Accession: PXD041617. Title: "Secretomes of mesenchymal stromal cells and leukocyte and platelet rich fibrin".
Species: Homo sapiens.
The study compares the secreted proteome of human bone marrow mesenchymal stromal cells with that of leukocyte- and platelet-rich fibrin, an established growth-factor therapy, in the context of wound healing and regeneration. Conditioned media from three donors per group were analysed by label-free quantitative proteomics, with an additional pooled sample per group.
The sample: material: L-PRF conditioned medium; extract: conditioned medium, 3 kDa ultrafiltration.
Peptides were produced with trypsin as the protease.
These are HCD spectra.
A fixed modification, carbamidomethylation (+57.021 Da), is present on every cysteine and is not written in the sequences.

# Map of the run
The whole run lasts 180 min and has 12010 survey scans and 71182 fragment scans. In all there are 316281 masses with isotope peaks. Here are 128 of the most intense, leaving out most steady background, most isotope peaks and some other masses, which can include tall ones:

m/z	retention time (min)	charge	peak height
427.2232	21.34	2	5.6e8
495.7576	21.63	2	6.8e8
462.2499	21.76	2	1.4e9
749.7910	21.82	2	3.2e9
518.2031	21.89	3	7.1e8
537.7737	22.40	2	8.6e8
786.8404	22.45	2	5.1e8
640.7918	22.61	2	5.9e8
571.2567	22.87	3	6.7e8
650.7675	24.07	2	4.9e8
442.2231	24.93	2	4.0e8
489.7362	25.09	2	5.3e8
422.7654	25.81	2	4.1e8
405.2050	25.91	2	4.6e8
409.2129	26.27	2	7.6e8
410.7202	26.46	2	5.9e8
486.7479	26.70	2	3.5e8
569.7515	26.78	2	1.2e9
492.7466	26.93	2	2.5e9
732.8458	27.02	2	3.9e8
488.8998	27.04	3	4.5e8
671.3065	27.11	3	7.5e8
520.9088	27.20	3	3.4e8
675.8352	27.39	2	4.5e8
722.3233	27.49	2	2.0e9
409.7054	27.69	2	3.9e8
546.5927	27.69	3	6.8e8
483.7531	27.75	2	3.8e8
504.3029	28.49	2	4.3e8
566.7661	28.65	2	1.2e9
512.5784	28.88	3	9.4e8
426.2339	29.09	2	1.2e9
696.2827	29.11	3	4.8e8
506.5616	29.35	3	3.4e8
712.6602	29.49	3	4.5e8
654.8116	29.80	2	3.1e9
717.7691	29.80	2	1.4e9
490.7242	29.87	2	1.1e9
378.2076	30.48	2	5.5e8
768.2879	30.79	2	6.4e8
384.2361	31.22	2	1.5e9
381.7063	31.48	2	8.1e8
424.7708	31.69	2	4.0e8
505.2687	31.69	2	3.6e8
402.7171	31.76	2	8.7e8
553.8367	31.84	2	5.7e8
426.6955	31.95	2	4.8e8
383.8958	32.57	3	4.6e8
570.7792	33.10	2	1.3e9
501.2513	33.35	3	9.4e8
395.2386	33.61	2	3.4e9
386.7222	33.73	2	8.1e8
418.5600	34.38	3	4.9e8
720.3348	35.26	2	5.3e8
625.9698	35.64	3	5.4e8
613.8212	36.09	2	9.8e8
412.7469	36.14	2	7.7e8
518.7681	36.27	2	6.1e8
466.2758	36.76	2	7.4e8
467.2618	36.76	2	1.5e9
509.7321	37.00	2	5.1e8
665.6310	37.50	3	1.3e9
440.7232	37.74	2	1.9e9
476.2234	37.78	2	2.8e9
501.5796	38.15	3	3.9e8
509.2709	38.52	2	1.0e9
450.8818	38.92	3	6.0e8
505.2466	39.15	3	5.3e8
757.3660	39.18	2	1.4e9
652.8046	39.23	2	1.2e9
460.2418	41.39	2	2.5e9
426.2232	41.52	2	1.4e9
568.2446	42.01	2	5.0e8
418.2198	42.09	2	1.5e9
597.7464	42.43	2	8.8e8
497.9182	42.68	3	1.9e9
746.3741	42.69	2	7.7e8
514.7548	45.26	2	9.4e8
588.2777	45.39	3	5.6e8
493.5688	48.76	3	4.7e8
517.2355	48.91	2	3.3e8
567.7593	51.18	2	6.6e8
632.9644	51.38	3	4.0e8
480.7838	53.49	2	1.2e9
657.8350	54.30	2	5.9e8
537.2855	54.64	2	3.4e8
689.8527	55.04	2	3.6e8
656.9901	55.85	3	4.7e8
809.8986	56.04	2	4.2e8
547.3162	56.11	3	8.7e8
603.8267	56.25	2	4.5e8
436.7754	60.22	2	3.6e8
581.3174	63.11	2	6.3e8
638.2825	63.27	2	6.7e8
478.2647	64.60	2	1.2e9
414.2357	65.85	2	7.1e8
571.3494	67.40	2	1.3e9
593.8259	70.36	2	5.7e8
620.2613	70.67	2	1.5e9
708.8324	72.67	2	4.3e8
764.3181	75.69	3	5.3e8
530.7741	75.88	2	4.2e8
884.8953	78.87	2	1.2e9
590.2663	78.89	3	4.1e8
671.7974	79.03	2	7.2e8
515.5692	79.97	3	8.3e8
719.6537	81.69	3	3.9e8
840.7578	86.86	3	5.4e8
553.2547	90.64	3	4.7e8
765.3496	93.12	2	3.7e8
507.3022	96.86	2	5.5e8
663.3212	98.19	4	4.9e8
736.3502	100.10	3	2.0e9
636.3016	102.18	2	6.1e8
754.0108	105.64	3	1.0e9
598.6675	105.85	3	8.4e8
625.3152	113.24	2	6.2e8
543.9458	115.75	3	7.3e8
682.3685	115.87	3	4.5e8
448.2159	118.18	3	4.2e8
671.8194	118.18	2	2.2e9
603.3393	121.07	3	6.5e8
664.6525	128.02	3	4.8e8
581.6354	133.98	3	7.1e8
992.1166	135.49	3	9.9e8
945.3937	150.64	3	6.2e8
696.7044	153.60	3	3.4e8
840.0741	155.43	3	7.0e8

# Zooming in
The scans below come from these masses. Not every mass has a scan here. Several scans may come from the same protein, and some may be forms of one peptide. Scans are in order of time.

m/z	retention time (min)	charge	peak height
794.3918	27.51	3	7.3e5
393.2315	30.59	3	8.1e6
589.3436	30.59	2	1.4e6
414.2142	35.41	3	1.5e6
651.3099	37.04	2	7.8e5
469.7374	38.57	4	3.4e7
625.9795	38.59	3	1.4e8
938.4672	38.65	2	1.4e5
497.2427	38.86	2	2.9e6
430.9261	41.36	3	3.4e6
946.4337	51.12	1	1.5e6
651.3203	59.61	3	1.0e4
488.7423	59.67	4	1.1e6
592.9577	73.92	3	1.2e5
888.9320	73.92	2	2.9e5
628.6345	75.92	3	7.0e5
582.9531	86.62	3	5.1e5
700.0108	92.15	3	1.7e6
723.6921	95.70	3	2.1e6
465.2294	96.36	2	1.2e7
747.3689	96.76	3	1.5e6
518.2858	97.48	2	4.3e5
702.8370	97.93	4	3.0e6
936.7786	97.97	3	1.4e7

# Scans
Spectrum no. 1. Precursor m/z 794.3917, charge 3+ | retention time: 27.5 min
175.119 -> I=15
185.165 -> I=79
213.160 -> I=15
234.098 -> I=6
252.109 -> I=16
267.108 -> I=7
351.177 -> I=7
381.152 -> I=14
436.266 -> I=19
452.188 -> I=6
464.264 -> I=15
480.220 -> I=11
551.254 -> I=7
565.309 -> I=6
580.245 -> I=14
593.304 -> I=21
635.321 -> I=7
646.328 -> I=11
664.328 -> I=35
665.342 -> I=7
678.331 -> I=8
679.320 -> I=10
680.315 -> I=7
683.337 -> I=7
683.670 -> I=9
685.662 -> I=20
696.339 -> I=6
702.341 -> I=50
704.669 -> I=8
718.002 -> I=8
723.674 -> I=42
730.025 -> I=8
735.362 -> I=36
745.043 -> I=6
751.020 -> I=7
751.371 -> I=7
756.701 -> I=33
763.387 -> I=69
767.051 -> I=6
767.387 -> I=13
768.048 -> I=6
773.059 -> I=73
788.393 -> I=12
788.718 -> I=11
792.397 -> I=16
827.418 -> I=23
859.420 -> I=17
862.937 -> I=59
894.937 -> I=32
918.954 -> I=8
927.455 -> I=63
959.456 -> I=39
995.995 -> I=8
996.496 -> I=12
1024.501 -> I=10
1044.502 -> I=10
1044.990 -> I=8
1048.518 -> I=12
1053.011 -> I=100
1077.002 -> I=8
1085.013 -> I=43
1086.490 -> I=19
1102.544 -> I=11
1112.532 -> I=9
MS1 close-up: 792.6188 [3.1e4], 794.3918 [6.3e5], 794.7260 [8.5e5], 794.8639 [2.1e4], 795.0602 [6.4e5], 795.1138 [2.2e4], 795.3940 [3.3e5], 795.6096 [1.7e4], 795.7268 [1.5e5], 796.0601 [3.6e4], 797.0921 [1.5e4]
Sequence: IVGGHEAQPHSRPYM(ox)ASLQMR
Probability correct: 65%
Runners-up: IVGGHEAQPHSRPYMASLQM(ox)R 20%
The site of the modification is ambiguous.
Source protein: Myeloblastin (PRTN3, P24158)
Peak identities, assuming the first:
- y1, 175.119
- a2, 185.165
- b2, 213.160
- internal GGH, 252.109
- internal VGGH, 351.177
- internal GGHE, 381.152
- a5, 436.266
- b5, 464.264
- a6, 565.309
- b6, 593.304
- b12^2, 635.321
- b7-18, 646.328
- b7, 664.328
- y11^2, 678.331
- y18^3, 704.669
- y19^3, 723.674
- y20^3, 756.701
- p-64^3, 773.059
- p-18^3, 788.393
- p-17^3, 788.718
- b8, 792.397
- y14-64^2, 827.418
- y14^2, 859.420
- y15-64^2, 862.937
- y15^2, 894.937
- y16-64^2, 927.455
- y16^2, 959.456
- y9-64, 1048.518
- y19-64^2, 1053.011
- y19^2, 1085.013
- y9, 1112.532

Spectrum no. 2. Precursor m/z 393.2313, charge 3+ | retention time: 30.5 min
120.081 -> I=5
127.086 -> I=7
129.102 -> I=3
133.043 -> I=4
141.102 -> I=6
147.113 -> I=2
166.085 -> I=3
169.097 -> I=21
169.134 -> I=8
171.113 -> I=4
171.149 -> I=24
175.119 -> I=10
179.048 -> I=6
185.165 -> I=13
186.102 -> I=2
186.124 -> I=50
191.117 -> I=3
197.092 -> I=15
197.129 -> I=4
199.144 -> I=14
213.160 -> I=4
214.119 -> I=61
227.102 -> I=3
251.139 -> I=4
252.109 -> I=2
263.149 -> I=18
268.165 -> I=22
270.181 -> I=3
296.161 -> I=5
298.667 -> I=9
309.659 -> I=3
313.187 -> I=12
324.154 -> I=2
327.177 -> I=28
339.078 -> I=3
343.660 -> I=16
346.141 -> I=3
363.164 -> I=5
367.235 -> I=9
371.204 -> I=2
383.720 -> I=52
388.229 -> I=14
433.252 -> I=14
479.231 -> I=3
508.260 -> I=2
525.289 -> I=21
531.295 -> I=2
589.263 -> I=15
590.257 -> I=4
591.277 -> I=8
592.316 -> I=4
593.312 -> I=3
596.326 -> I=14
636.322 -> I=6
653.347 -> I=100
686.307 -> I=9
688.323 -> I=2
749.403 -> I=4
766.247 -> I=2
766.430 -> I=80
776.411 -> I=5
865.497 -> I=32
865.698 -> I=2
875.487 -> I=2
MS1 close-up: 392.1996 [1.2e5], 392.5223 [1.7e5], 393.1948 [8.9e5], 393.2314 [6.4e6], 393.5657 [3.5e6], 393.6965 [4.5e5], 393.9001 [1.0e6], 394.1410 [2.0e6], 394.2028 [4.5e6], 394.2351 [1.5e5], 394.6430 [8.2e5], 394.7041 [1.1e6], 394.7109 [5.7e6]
Sequence: VNVVLGAHNVR
Probability correct: 99%
Source protein: Myeloblastin (PRTN3, P24158)
Peak identities:
- internal LG, 171.113
- internal VV-28, 171.149
- y1, 175.119
- internal VL-28, 185.165
- a2, 186.124
- b2-17, 197.092
- internal VV, 199.144
- internal VL, 213.160
- b2, 214.119
- internal HN, 252.109
- y4^2, 263.149
- internal VLG, 270.181
- b3-17, 296.161
- y5^2, 298.667
- b3, 313.187
- y6^2, 327.177
- y3-17, 371.204
- y7^2, 383.720
- y3, 388.229
- y8^2, 433.252
- y4-17, 508.260
- y4, 525.289
- y10-17^2, 531.295
- y5, 596.326
- y6-17, 636.322
- y6, 653.347
- y7-17, 749.403
- y7, 766.430
- y8, 865.497

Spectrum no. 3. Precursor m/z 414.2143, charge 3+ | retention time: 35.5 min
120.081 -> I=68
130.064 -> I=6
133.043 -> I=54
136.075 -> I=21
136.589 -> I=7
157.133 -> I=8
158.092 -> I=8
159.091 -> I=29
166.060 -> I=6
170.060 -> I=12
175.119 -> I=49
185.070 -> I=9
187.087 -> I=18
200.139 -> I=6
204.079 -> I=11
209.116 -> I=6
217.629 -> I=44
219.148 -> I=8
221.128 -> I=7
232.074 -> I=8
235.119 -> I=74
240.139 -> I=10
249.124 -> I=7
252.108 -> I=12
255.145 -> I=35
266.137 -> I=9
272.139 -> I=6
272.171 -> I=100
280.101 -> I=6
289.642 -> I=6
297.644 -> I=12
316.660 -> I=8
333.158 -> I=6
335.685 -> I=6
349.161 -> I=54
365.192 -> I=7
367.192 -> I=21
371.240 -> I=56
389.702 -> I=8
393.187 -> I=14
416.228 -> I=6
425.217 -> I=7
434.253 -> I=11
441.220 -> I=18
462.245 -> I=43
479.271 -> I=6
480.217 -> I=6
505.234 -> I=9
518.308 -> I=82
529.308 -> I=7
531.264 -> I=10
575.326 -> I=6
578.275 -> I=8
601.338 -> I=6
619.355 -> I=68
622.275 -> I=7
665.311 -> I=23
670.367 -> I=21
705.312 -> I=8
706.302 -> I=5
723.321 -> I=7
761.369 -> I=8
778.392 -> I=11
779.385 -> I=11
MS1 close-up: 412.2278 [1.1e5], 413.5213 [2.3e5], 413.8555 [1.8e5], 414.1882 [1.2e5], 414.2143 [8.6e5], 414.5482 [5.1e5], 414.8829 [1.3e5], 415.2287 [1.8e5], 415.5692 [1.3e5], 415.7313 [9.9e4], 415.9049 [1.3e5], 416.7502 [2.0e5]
Sequence: PHNICTFVPR
Probability correct: 99%
Source protein: Myeloblastin (PRTN3, P24158)
Peak identities:
- immonium F, 120.081
- immonium C(cam), 133.043
- y2^2, 136.589
- y1-17, 158.092
- y1, 175.119
- internal TF-28, 221.128
- b2, 235.119
- internal TF, 249.124
- internal HN, 252.108
- y2-17, 255.145
- y2, 272.171
- b3, 349.161
- internal HNI, 365.192
- y3, 371.240
- a4, 434.253
- b4, 462.245
- y4, 518.308
- y5, 619.355
- b5, 622.275
- b6-18, 705.312
- b6-17, 706.302
- b6, 723.321
- y6-18, 761.369
- y6, 779.385

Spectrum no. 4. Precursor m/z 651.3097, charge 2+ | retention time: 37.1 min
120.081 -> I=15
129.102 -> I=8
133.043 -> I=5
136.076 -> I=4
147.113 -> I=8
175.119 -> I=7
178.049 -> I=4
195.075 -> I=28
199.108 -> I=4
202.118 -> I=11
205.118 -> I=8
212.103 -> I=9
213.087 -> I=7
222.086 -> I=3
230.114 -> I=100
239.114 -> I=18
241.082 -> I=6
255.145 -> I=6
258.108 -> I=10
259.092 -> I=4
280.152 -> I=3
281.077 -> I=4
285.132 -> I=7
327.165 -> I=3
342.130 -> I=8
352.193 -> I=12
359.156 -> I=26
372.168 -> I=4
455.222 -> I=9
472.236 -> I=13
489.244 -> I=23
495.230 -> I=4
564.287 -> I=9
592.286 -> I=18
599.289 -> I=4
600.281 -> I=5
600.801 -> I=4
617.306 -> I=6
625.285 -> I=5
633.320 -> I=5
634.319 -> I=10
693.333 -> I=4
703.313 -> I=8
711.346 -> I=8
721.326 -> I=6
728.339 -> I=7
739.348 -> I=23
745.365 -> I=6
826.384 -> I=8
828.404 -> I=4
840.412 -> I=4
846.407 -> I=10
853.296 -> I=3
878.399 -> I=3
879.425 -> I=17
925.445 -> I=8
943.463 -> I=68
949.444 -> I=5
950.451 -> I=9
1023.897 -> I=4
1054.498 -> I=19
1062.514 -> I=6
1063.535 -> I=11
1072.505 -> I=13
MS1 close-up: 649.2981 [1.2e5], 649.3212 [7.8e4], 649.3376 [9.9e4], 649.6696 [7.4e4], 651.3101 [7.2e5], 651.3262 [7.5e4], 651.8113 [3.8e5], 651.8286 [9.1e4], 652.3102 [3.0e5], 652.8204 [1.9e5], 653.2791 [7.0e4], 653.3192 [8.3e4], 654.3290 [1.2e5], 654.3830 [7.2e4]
Sequence: TQEPTQQHFSV
Probability correct: 99%
Source protein: Myeloblastin (PRTN3, P24158)
Peak identities:
- immonium F, 120.081
- internal PT, 199.108
- a2, 202.118
- y2, 205.118
- b2-18, 212.103
- b2-17, 213.087
- b2, 230.114
- internal QE, 258.108
- internal HF, 285.132
- internal PTQ, 327.165
- b3-17, 342.130
- y3, 352.193
- b3, 359.156
- internal HFS, 372.168
- internal PTQQ, 455.222
- y8^2, 472.236
- y4, 489.244
- internal TQQH, 495.230
- internal PTQQH, 592.286
- y5-18, 599.289
- y5-17, 600.281
- y5, 617.306
- y6-17, 728.339
- internal PTQQHF, 739.348
- y6, 745.365
- y7-18, 828.404
- y7, 846.407
- y8-18, 925.445
- y8, 943.463
- y9-18, 1054.498
- y9, 1072.505

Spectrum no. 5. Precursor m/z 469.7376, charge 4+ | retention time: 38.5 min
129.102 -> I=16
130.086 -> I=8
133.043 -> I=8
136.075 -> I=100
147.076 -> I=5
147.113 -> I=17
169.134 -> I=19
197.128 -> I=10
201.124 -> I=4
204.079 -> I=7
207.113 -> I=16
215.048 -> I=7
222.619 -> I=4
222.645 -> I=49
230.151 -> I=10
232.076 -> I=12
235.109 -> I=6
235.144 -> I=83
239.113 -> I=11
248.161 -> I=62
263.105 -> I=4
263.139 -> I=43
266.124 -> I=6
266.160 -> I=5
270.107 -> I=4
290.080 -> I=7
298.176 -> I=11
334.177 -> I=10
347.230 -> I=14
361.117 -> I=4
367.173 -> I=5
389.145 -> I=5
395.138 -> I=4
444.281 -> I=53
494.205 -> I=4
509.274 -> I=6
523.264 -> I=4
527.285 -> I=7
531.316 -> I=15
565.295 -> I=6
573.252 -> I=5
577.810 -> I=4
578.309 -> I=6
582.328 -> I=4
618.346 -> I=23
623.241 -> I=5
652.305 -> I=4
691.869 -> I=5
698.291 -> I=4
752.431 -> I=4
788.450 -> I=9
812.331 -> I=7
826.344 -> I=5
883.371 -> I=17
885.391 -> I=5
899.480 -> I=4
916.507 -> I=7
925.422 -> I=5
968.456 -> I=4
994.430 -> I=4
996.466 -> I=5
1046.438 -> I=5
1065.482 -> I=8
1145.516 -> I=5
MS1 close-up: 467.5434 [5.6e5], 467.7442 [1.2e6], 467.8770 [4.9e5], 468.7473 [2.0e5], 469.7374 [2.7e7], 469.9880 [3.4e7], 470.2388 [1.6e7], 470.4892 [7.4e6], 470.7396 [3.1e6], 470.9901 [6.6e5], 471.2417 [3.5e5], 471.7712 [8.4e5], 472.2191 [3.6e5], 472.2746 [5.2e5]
Sequence: VYACEVTHQGLSSPVTK
Probability correct: 99%
Source protein: Immunoglobulin kappa light chain (P0DOX7) (or a close relative)
Peak identities:
- y1-18, 129.102
- y1-17, 130.086
- immonium C(cam), 133.043
- immonium Y, 136.075
- y1, 147.113
- internal PV-28, 169.134
- internal PV, 197.128
- internal VT, 201.124
- internal AC-28, 204.079
- internal YA-28, 207.113
- y4^2, 222.645
- y2-18, 230.151
- internal AC, 232.076
- internal YA, 235.109
- a2, 235.144
- internal TH, 239.113
- y2, 248.161
- b2, 263.139
- internal HQ, 266.124
- y5^2, 266.160
- internal CE, 290.080
- internal PVT, 298.176
- b3, 334.177
- y3, 347.230
- internal ACE, 361.117
- internal THQ, 367.173
- internal YAC, 395.138
- y4, 444.281
- b4, 494.205
- y10^2, 527.285
- y5, 531.316
- b10^2, 573.252
- y11^2, 577.810
- y11^2 isotope, 578.309
- y6, 618.346
- b5, 623.241
- y13^2, 691.869
- y8, 788.450
- y9-17, 899.480
- y9, 916.507
- b10, 1145.516

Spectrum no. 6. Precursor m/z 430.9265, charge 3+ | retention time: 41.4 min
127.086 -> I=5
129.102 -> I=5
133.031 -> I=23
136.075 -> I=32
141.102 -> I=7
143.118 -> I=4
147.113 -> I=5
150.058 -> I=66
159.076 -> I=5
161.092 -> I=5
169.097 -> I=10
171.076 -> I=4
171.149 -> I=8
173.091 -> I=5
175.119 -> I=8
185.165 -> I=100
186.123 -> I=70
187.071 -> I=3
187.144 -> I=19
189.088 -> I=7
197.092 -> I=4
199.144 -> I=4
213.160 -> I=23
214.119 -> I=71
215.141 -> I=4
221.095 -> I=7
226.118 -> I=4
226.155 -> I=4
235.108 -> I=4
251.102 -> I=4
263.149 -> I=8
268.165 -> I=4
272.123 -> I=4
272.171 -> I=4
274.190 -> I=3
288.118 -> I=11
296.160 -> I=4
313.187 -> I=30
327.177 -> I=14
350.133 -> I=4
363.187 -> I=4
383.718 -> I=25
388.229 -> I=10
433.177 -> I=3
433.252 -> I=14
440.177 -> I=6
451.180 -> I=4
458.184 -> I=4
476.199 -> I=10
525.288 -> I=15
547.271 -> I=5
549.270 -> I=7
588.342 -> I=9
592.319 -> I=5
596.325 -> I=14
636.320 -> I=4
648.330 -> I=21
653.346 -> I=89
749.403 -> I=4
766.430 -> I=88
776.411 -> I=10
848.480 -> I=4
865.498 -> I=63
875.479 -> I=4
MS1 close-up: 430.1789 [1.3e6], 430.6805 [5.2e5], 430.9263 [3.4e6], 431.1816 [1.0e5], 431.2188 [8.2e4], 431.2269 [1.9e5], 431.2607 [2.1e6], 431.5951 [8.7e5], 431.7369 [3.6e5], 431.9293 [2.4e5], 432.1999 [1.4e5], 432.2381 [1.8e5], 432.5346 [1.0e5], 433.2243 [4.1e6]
Against scan 2, this peptide measures about 113.09 Da heavier. The peaks in common include scan 2's y4^2, y5, y6, y6^2, y7, y7^2, y8 and y8^2.
Sequence: LVNVVLGAHNVR
Probability correct: 99%
Source protein: Myeloblastin (PRTN3, P24158)
Peak identities:
- internal VV-28, 171.149
- y1, 175.119
- a2, 185.165
- internal VN-28, 186.123
- internal VV, 199.144
- b2, 213.160
- internal VN, 214.119
- y4^2, 263.149
- y2, 274.190
- internal VNV, 313.187
- y6^2, 327.177
- y7^2, 383.718
- y3, 388.229
- y8^2, 433.252
- y4, 525.288
- y5, 596.325
- y6-17, 636.320
- y6, 653.346
- y7-17, 749.403
- y7, 766.430
- y8, 865.498

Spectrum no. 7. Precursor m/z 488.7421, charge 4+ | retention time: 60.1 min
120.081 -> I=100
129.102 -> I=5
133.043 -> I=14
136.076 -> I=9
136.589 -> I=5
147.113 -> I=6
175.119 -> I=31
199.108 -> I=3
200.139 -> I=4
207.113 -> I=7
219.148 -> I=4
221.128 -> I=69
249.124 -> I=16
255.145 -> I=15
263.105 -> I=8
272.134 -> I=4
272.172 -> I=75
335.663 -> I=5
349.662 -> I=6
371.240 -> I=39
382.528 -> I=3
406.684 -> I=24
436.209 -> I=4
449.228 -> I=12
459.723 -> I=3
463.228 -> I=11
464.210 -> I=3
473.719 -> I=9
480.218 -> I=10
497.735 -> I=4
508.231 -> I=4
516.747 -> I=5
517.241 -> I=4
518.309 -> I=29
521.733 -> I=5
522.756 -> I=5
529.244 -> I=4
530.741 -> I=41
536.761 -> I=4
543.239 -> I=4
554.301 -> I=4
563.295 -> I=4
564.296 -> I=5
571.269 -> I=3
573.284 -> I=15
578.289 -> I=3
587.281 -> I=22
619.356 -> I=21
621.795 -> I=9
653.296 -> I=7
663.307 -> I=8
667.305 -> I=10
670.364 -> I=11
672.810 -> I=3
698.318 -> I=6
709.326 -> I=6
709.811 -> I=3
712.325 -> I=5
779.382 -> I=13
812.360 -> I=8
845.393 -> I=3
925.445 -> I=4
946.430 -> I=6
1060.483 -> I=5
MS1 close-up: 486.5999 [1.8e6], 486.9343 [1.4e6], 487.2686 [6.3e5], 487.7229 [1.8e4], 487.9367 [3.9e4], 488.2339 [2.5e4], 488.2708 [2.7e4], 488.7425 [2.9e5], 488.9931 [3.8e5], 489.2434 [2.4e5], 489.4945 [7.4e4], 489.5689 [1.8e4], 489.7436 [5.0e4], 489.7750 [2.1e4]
Against scan 3, this peptide measures about 711.32 Da heavier. Shared peaks include scan 3's y1, y2, y2^2, y3, y4, y5 and y6. Moved by the same mass: that scan's b2 to 946.430 (b7 here), b3 to 1060.483 (b8 here).
Sequence: TFFCRPHNICTFVPR
Probability correct: 99%
Source protein: Myeloblastin (PRTN3, P24158)
Peak identities:
- immonium F, 120.081
- immonium C(cam), 133.043
- y2^2, 136.589
- y1, 175.119
- a2, 221.128
- b2, 249.124
- y2-17, 255.145
- y2, 272.172
- y3, 371.240
- internal FCR, 464.210
- b7^2, 473.719
- y4, 518.309
- b8-18^2, 521.733
- b8^2, 530.741
- b9^2, 587.281
- y5, 619.356
- b10^2, 667.305
- b5, 712.325
- y6, 779.382
- b7, 946.430
- b8, 1060.483

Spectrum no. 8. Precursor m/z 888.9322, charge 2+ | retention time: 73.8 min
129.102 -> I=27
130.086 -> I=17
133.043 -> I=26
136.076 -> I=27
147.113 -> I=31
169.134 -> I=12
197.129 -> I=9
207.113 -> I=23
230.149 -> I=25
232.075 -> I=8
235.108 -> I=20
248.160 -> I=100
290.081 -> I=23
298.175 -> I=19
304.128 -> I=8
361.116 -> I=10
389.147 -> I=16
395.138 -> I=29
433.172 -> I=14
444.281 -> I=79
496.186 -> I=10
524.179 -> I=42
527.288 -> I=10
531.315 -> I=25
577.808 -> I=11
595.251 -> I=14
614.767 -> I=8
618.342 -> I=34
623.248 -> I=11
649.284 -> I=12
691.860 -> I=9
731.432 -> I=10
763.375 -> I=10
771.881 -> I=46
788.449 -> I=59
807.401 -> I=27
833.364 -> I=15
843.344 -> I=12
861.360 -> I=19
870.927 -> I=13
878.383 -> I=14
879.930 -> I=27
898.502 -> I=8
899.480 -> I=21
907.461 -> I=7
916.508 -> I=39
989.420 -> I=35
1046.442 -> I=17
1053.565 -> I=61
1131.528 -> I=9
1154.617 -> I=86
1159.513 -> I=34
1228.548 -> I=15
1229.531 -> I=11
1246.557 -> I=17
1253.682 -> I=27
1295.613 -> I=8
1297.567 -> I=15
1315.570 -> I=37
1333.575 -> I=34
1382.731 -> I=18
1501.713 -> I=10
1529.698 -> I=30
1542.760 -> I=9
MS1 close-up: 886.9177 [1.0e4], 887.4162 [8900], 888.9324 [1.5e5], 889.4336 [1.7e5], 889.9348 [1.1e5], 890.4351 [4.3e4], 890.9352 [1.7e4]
Against scan 5, this peptide measures about 99.07 Da lighter. Shared peaks include scan 5's y4, y5, y6, y8, y9, y10^2, y11^2 and y13^2. Moved by the same mass: that scan's b3 to 235.108 (b2 here), b4 to 395.138 (b3 here), b5 to 524.179 (b4 here), b10 to 1046.442 (b9 here).
Sequence: YACEVTHQGLSSPVTK
Probability correct: 99%
Source protein: Immunoglobulin kappa light chain (P0DOX7) (or a close relative)
Peak identities:
- y1-18, 129.102
- y1-17, 130.086
- immonium C(cam), 133.043
- immonium Y, 136.076
- y1, 147.113
- internal PV-28, 169.134
- internal PV, 197.129
- a2, 207.113
- y2-18, 230.149
- internal AC, 232.075
- b2, 235.108
- y2, 248.160
- internal CE, 290.081
- internal PVT, 298.175
- internal ACE, 361.116
- internal CEV, 389.147
- b3, 395.138
- y4, 444.281
- a4, 496.186
- b4, 524.179
- y10^2, 527.288
- y5, 531.315
- y11^2, 577.808
- a5, 595.251
- b11-18^2, 614.767
- y6, 618.342
- b5, 623.248
- y13^2, 691.860
- y7, 731.432
- y14-17^2, 763.375
- y14^2, 771.881
- y8, 788.449
- y15^2, 807.401
- a7, 833.364
- b7-18, 843.344
- b7, 861.360
- p-18^2, 879.930
- y9-18, 898.502
- y9-17, 899.480
- y9, 916.508
- b8, 989.420
- b9, 1046.442
- y10, 1053.565
- a10, 1131.528
- y11, 1154.617
- b10, 1159.513
- b11-18, 1228.548
- b11-17, 1229.531
- b11, 1246.557
- y12, 1253.682
- b12-18, 1315.570
- b12, 1333.575
- y13, 1382.731
- a14, 1501.713
- b14, 1529.698
- y14, 1542.760

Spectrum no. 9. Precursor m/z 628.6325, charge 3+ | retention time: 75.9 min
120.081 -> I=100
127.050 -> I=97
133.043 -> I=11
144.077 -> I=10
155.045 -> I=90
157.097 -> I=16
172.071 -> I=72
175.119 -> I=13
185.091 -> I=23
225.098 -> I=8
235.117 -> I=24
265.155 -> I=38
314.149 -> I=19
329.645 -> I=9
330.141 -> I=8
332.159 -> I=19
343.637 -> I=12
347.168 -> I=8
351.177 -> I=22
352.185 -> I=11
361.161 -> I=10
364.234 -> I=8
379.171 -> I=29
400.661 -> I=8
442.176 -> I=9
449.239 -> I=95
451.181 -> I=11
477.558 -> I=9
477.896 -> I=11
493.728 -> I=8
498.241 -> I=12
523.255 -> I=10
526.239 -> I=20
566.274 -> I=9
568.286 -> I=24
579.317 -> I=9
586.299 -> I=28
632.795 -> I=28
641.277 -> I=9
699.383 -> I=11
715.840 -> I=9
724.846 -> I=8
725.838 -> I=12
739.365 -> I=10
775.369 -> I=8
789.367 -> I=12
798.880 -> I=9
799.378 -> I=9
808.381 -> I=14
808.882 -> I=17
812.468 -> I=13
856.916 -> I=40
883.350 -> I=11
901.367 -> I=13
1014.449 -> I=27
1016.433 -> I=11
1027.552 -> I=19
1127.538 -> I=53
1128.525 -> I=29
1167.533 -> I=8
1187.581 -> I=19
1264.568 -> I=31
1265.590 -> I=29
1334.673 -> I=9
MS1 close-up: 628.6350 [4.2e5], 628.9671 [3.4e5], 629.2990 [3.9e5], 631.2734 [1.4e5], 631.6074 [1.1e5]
Sequence: GNPGSHFCGGTLIHPSFV
Probability correct: 99%
Source protein: Myeloblastin (PRTN3, P24158)
Peak identities:
- immonium F, 120.081
- immonium C(cam), 133.043
- a2, 144.077
- b2-17, 155.045
- internal PS-28, 157.097
- b2, 172.071
- internal PS, 185.091
- internal SH, 225.098
- internal HP, 235.117
- y2, 265.155
- internal PSF-18, 314.149
- internal PSF, 332.159
- y3, 352.185
- internal LIH, 364.234
- internal PGSH, 379.171
- y4, 449.239
- internal PGSHF, 526.239
- y5-18, 568.286
- y5, 586.299
- b13-17^2, 641.277
- y6, 699.383
- y15-18^2, 799.378
- y15^2, 808.381
- y15^2 isotope, 808.882
- y7, 812.468
- y16^2, 856.916
- y10, 1027.552
- y11, 1187.581
- y12, 1334.673

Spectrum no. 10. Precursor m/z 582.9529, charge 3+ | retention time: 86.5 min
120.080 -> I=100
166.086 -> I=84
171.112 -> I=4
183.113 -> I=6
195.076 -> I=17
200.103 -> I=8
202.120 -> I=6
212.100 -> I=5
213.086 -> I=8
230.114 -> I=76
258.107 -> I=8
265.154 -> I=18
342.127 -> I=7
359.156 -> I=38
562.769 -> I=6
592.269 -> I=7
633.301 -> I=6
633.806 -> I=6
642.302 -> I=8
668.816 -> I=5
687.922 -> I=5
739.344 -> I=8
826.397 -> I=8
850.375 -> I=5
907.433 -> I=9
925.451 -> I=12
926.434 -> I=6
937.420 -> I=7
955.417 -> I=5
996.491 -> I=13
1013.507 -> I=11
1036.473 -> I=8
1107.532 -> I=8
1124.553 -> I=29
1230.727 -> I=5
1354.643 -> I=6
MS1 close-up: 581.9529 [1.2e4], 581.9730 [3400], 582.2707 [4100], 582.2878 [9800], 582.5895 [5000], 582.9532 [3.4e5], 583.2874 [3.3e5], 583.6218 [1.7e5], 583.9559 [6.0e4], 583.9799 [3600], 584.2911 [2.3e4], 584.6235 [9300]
Sequence: TQEPTQQHFSVAQVF
Probability correct: 90%
Source protein: Myeloblastin (PRTN3, P24158)
Peak identities:
- immonium F, 120.080
- y1, 166.086
- internal VA, 171.112
- internal AQ, 200.103
- a2, 202.120
- b2-18, 212.100
- b2-17, 213.086
- b2, 230.114
- internal QE, 258.107
- y2, 265.154
- b3-17, 342.127
- b3, 359.156
- b11-18^2, 633.301
- b11-18^2 isotope, 633.806
- b11^2, 642.302
- b12-18^2, 668.816
- b12, 1354.643

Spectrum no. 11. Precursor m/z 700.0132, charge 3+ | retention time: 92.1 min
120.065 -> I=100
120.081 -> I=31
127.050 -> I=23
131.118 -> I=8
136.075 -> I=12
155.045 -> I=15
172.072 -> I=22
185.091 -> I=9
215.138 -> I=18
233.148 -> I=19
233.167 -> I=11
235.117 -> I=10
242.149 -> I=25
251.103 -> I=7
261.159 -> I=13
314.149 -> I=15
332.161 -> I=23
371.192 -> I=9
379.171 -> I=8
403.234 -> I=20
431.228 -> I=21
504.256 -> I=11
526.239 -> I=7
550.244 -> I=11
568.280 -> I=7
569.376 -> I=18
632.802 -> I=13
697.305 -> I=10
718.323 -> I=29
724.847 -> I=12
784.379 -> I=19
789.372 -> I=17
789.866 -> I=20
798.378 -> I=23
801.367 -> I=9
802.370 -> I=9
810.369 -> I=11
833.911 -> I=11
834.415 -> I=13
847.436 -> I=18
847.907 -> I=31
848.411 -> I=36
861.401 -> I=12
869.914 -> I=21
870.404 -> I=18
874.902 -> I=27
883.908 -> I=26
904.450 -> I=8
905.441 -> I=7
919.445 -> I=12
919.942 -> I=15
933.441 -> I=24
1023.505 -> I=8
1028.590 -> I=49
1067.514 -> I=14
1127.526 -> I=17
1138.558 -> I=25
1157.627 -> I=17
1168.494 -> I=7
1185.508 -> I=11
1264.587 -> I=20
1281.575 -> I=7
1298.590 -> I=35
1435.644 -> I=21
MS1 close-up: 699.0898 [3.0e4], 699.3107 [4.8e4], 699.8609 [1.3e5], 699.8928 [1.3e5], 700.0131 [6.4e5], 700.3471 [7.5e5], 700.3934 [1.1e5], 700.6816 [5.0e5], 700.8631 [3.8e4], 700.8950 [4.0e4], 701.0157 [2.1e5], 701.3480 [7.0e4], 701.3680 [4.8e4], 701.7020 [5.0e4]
Sequence: GNPGSHFCGGTLIHPSFVLT
Probability correct: 99%
Source protein: Myeloblastin (PRTN3, P24158)
Peak identities:
- y1, 120.065
- immonium F, 120.081
- b2-17, 155.045
- b2, 172.072
- y2-18, 215.138
- y2, 233.148
- internal PSF-18, 314.149
- internal PSF, 332.161
- internal PGSH, 379.171
- internal PSFV, 431.228
- internal PGSHF, 526.239
- b7, 697.305
- b14^2, 718.323
- b16-18^2, 801.367
- b16^2, 810.369
- y15-18^2, 834.415
- b17-18^2, 874.902
- b17^2, 883.908
- b18^2, 933.441
- b12-17, 1168.494
- b12, 1185.508
- b13-17, 1281.575
- b13, 1298.590
- b14, 1435.644

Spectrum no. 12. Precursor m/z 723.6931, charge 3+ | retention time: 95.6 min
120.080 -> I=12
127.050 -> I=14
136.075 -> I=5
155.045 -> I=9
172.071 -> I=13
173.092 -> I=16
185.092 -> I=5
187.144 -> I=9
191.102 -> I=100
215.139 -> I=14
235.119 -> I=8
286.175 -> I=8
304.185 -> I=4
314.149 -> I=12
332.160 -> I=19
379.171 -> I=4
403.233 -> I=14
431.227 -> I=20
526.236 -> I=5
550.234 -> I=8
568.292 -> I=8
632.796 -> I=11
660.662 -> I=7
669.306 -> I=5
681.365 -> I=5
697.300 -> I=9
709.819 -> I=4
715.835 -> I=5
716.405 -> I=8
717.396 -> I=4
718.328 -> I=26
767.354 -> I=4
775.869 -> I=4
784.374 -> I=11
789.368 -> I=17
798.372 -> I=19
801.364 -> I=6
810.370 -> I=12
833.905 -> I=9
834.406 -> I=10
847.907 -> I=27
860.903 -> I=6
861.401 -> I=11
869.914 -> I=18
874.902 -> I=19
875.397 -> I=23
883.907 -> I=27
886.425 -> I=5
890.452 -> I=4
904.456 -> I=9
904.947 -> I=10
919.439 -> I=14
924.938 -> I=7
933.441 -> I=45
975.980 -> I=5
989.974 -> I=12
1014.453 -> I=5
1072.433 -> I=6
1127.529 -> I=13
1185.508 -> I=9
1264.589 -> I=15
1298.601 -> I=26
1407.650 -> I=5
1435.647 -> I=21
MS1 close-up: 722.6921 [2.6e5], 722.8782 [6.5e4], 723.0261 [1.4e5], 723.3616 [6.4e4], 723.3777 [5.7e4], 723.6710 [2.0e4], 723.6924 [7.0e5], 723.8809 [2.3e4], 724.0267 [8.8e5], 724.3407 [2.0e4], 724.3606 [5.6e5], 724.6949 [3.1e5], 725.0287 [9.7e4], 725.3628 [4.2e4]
Compared with scan 11, this peptide measures about 71.04 Da heavier. Recurring here: that scan's b7, b12, b13, b14, b14^2, b16^2, b17^2 and b18^2. Moved by the same mass: that scan's y1 to 191.102 (y2 here), y2 to 304.185 (y3 here).
Sequence: GNPGSHFCGGTLIHPSFVLTA
Probability correct: 99%
Source protein: Myeloblastin (PRTN3, P24158)
Peak identities:
- immonium F, 120.080
- b2-17, 155.045
- b2, 172.071
- y2-18, 173.092
- internal PS, 185.092
- internal TL-28, 187.144
- y2, 191.102
- internal TL, 215.139
- internal HP, 235.119
- y3-18, 286.175
- y3, 304.185
- internal PSF-18, 314.149
- internal PSF, 332.160
- internal PGSH, 379.171
- internal PSFV, 431.227
- internal PGSHF, 526.236
- b6, 550.234
- a7, 669.306
- b7, 697.300
- b14-17^2, 709.819
- y7-18, 716.405
- b14^2, 718.328
- b16-18^2, 801.364
- b16^2, 810.370
- b17-18^2, 874.902
- b17-17^2, 875.397
- b17^2, 883.907
- b18-17^2, 924.938
- b18^2, 933.441
- b19^2, 989.974
- b11, 1072.433
- b12, 1185.508
- b13, 1298.601
- a14, 1407.650
- b14, 1435.647

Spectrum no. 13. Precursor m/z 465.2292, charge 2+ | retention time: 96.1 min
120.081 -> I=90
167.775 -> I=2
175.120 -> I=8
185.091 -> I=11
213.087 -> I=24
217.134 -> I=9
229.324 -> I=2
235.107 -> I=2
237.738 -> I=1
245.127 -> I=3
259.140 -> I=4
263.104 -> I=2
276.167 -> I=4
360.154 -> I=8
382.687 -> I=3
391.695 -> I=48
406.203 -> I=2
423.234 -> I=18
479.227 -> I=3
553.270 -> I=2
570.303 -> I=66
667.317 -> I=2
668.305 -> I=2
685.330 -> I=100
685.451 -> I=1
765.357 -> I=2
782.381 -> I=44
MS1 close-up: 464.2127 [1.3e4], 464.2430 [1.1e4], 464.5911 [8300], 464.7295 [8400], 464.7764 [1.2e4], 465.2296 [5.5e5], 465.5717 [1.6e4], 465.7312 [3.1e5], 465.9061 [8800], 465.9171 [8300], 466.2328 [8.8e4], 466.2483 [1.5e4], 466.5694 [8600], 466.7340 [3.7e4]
Sequence: FPDFFTR
Probability correct: 99%
Source protein: Myeloblastin (PRTN3, P24158)
Peak identities:
- immonium F, 120.081
- y1, 175.120
- internal PD-28, 185.091
- internal PD, 213.087
- a2, 217.134
- internal DF-28, 235.107
- b2, 245.127
- y2-17, 259.140
- internal DF, 263.104
- y2, 276.167
- b3, 360.154
- y6-18^2, 382.687
- y6^2, 391.695
- y3, 423.234
- y4-17, 553.270
- y4, 570.303
- y5-18, 667.317
- y5-17, 668.305
- y5, 685.330
- y6-17, 765.357
- y6, 782.381

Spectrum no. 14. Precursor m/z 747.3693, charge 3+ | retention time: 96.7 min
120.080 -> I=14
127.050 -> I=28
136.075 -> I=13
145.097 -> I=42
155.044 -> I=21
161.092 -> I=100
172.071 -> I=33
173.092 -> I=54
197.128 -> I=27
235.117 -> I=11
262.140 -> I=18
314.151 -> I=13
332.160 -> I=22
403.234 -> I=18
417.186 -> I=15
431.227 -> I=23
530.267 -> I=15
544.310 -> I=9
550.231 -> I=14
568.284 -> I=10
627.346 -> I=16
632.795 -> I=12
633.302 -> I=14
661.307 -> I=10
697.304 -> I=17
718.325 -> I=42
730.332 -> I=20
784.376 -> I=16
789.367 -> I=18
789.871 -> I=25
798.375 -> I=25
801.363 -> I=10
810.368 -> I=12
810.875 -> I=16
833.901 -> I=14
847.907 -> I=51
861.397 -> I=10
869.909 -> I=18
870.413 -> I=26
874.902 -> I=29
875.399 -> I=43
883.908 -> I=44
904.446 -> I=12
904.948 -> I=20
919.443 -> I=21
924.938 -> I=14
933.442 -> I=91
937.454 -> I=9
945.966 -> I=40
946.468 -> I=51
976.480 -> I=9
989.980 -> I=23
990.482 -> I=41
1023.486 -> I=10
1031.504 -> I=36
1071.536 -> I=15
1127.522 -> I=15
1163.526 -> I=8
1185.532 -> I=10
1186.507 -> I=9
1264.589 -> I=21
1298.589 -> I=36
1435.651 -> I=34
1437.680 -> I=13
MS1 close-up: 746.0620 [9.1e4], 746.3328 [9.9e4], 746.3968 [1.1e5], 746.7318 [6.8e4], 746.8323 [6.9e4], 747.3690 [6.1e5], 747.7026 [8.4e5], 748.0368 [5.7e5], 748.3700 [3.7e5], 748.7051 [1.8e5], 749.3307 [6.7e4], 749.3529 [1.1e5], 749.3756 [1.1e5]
Compared with scan 12, this peptide measures about 71.03 Da heavier. The peaks in common include scan 12's b7, b13, b14, b14^2, b16^2, b17^2, b18^2 and b19^2.
Sequence: GNPGSHFCGGTLIHPSFVLTAA
Probability correct: 99%
Source protein: Myeloblastin (PRTN3, P24158)
Peak identities:
- immonium F, 120.080
- internal TA-28, 145.097
- b2-17, 155.044
- y2, 161.092
- b2, 172.071
- internal TA, 173.092
- internal HP, 235.117
- y3, 262.140
- internal PSF-18, 314.151
- internal PSF, 332.160
- internal PSFV, 431.227
- internal PSFVL, 544.310
- b6, 550.231
- b7, 697.304
- b14^2, 718.325
- b16-18^2, 801.363
- b16^2, 810.368
- b16^2 isotope, 810.875
- b17-18^2, 874.902
- b17-17^2, 875.399
- b17^2, 883.908
- b18-17^2, 924.938
- b18^2, 933.442
- b19^2, 989.980
- b19^2 isotope, 990.482
- b20-18^2, 1031.504
- b13, 1298.589
- b14, 1435.651

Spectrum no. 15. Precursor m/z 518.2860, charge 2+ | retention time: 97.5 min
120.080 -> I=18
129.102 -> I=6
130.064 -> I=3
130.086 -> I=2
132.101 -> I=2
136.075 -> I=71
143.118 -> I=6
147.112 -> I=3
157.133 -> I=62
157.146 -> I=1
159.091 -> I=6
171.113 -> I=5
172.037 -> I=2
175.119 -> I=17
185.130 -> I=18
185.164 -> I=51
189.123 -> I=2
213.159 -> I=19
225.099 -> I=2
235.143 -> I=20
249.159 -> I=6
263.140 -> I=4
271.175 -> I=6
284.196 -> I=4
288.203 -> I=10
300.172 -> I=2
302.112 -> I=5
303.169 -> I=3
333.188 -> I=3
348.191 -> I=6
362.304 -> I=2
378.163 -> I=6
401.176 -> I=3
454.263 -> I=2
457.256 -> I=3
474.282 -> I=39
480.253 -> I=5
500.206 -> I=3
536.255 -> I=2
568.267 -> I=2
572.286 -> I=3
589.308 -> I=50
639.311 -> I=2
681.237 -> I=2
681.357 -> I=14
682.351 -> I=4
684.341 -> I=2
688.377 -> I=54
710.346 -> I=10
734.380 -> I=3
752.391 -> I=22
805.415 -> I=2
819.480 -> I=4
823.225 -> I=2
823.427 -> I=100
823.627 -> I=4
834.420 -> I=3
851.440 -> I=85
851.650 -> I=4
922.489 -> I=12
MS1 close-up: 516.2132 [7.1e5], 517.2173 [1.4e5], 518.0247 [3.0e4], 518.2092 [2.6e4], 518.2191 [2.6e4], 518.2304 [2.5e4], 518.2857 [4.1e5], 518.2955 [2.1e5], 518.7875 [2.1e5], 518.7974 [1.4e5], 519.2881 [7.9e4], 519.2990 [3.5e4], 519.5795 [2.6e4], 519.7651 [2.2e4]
Sequence: ALYVDWIR
Probability correct: 99%
Source protein: Myeloblastin (PRTN3, P24158)
Peak identities:
- immonium Y, 136.075
- a2, 157.133
- immonium W, 159.091
- y1, 175.119
- b2, 185.130
- internal YV-28, 235.143
- internal YV, 263.140
- y2-17, 271.175
- y2, 288.203
- internal WI, 300.172
- internal DW, 302.112
- b3, 348.191
- internal YVD, 378.163
- y3-17, 457.256
- y3, 474.282
- y4-17, 572.286
- y4, 589.308
- y5, 688.377
- y6-17, 834.420
- y6, 851.440

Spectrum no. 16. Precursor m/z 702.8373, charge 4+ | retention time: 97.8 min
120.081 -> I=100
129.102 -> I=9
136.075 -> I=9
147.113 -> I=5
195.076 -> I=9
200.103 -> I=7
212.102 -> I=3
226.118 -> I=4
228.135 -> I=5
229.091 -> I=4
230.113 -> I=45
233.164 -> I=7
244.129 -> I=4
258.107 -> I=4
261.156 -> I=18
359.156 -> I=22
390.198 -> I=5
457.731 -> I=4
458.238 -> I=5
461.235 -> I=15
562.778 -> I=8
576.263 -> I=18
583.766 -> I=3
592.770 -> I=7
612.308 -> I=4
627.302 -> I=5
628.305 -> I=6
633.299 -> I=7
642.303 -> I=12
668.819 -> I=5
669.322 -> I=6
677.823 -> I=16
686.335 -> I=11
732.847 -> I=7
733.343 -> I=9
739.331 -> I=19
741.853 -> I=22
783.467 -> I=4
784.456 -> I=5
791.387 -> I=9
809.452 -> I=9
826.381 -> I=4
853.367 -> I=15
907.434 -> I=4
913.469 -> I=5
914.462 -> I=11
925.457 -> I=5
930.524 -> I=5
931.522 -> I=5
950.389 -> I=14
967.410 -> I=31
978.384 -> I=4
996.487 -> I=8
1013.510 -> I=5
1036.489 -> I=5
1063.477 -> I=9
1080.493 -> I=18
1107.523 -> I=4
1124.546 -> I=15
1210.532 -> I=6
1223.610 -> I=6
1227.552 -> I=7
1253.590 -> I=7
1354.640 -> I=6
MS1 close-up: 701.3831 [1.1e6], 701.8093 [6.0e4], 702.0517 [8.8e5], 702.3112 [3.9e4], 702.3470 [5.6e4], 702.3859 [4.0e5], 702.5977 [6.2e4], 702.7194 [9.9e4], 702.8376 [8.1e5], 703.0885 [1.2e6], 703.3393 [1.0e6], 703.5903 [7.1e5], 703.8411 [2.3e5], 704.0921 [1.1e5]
Relative to scan 10, this peptide measures about 1061.48 Da heavier. Shared peaks include that scan's b2, b3, b11^2 and b12. Shifted by that mass: scan 10's y1 to 1227.552 (y10 here).
Sequence: TQEPTQQHFSVAQVFLNNYDAENK
Probability correct: 99%
Source protein: Myeloblastin (PRTN3, P24158)
Peak identities:
- immonium F, 120.081
- y1-18, 129.102
- immonium Y, 136.075
- y1, 147.113
- internal AQ, 200.103
- b2-18, 212.102
- internal QV, 228.135
- internal NN, 229.091
- b2, 230.113
- y2-17, 244.129
- internal QE, 258.107
- y2, 261.156
- b3, 359.156
- y3, 390.198
- y4, 461.235
- y5, 576.263
- b10-18^2, 583.766
- b10^2, 592.770
- b11-18^2, 633.299
- b11^2, 642.303
- b12-18^2, 668.819
- b12-18^2 isotope, 669.322
- b12^2, 677.823
- b13-18^2, 732.847
- b13-17^2, 733.343
- y6, 739.331
- b13^2, 741.853
- b14^2, 791.387
- y7, 853.367
- y8-17, 950.389
- y8, 967.410
- y9-17, 1063.477
- y9, 1080.493
- y10-17, 1210.532
- y10, 1227.552
- b12, 1354.640

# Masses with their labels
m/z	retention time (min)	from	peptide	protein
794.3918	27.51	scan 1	IVGGHEAQPHSRPYM(ox)ASLQMR (site uncertain)	PRTN3
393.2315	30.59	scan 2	VNVVLGAHNVR	PRTN3
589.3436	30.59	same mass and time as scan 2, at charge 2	VNVVLGAHNVR	PRTN3
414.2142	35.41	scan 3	PHNICTFVPR	PRTN3
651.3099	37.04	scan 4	TQEPTQQHFSV	PRTN3
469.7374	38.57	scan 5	VYACEVTHQGLSSPVTK	Immunoglobulin kappa light chain (P0DOX7) (or a close relative)
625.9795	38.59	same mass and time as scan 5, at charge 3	VYACEVTHQGLSSPVTK	Immunoglobulin kappa light chain (P0DOX7) (or a close relative)
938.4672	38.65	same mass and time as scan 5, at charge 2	VYACEVTHQGLSSPVTK	Immunoglobulin kappa light chain (P0DOX7) (or a close relative)
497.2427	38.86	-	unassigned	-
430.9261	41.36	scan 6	LVNVVLGAHNVR	PRTN3
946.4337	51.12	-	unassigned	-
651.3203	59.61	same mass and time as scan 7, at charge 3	TFFCRPHNICTFVPR	PRTN3
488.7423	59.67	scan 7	TFFCRPHNICTFVPR	PRTN3
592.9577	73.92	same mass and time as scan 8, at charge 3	YACEVTHQGLSSPVTK	Immunoglobulin kappa light chain (P0DOX7) (or a close relative)
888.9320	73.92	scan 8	YACEVTHQGLSSPVTK	Immunoglobulin kappa light chain (P0DOX7) (or a close relative)
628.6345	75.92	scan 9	GNPGSHFCGGTLIHPSFV	PRTN3
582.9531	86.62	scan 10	TQEPTQQHFSVAQVF	PRTN3
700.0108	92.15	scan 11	GNPGSHFCGGTLIHPSFVLT	PRTN3
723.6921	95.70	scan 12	GNPGSHFCGGTLIHPSFVLTA	PRTN3
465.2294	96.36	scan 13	FPDFFTR	PRTN3
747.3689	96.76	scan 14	GNPGSHFCGGTLIHPSFVLTAA	PRTN3
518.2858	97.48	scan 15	ALYVDWIR	PRTN3
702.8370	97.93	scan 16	TQEPTQQHFSVAQVFLNNYDAENK	PRTN3
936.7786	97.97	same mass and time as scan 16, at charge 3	TQEPTQQHFSVAQVFLNNYDAENK	PRTN3

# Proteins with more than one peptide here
- Scans 1, 2, 3, 4, 6, 7, 9, 10, 11, 12, 13, 14, 15 and 16: 14 peptides of Myeloblastin (PRTN3, P24158). These scans cover residues 28-70, 80-115, 179-193, 229-235 and 237-244 of its 256 residues.
- Scans 5 and 8: 2 peptides of Immunoglobulin kappa light chain (P0DOX7). These scans cover residues 191-207 of its 214 residues. Each could also come from a close relative.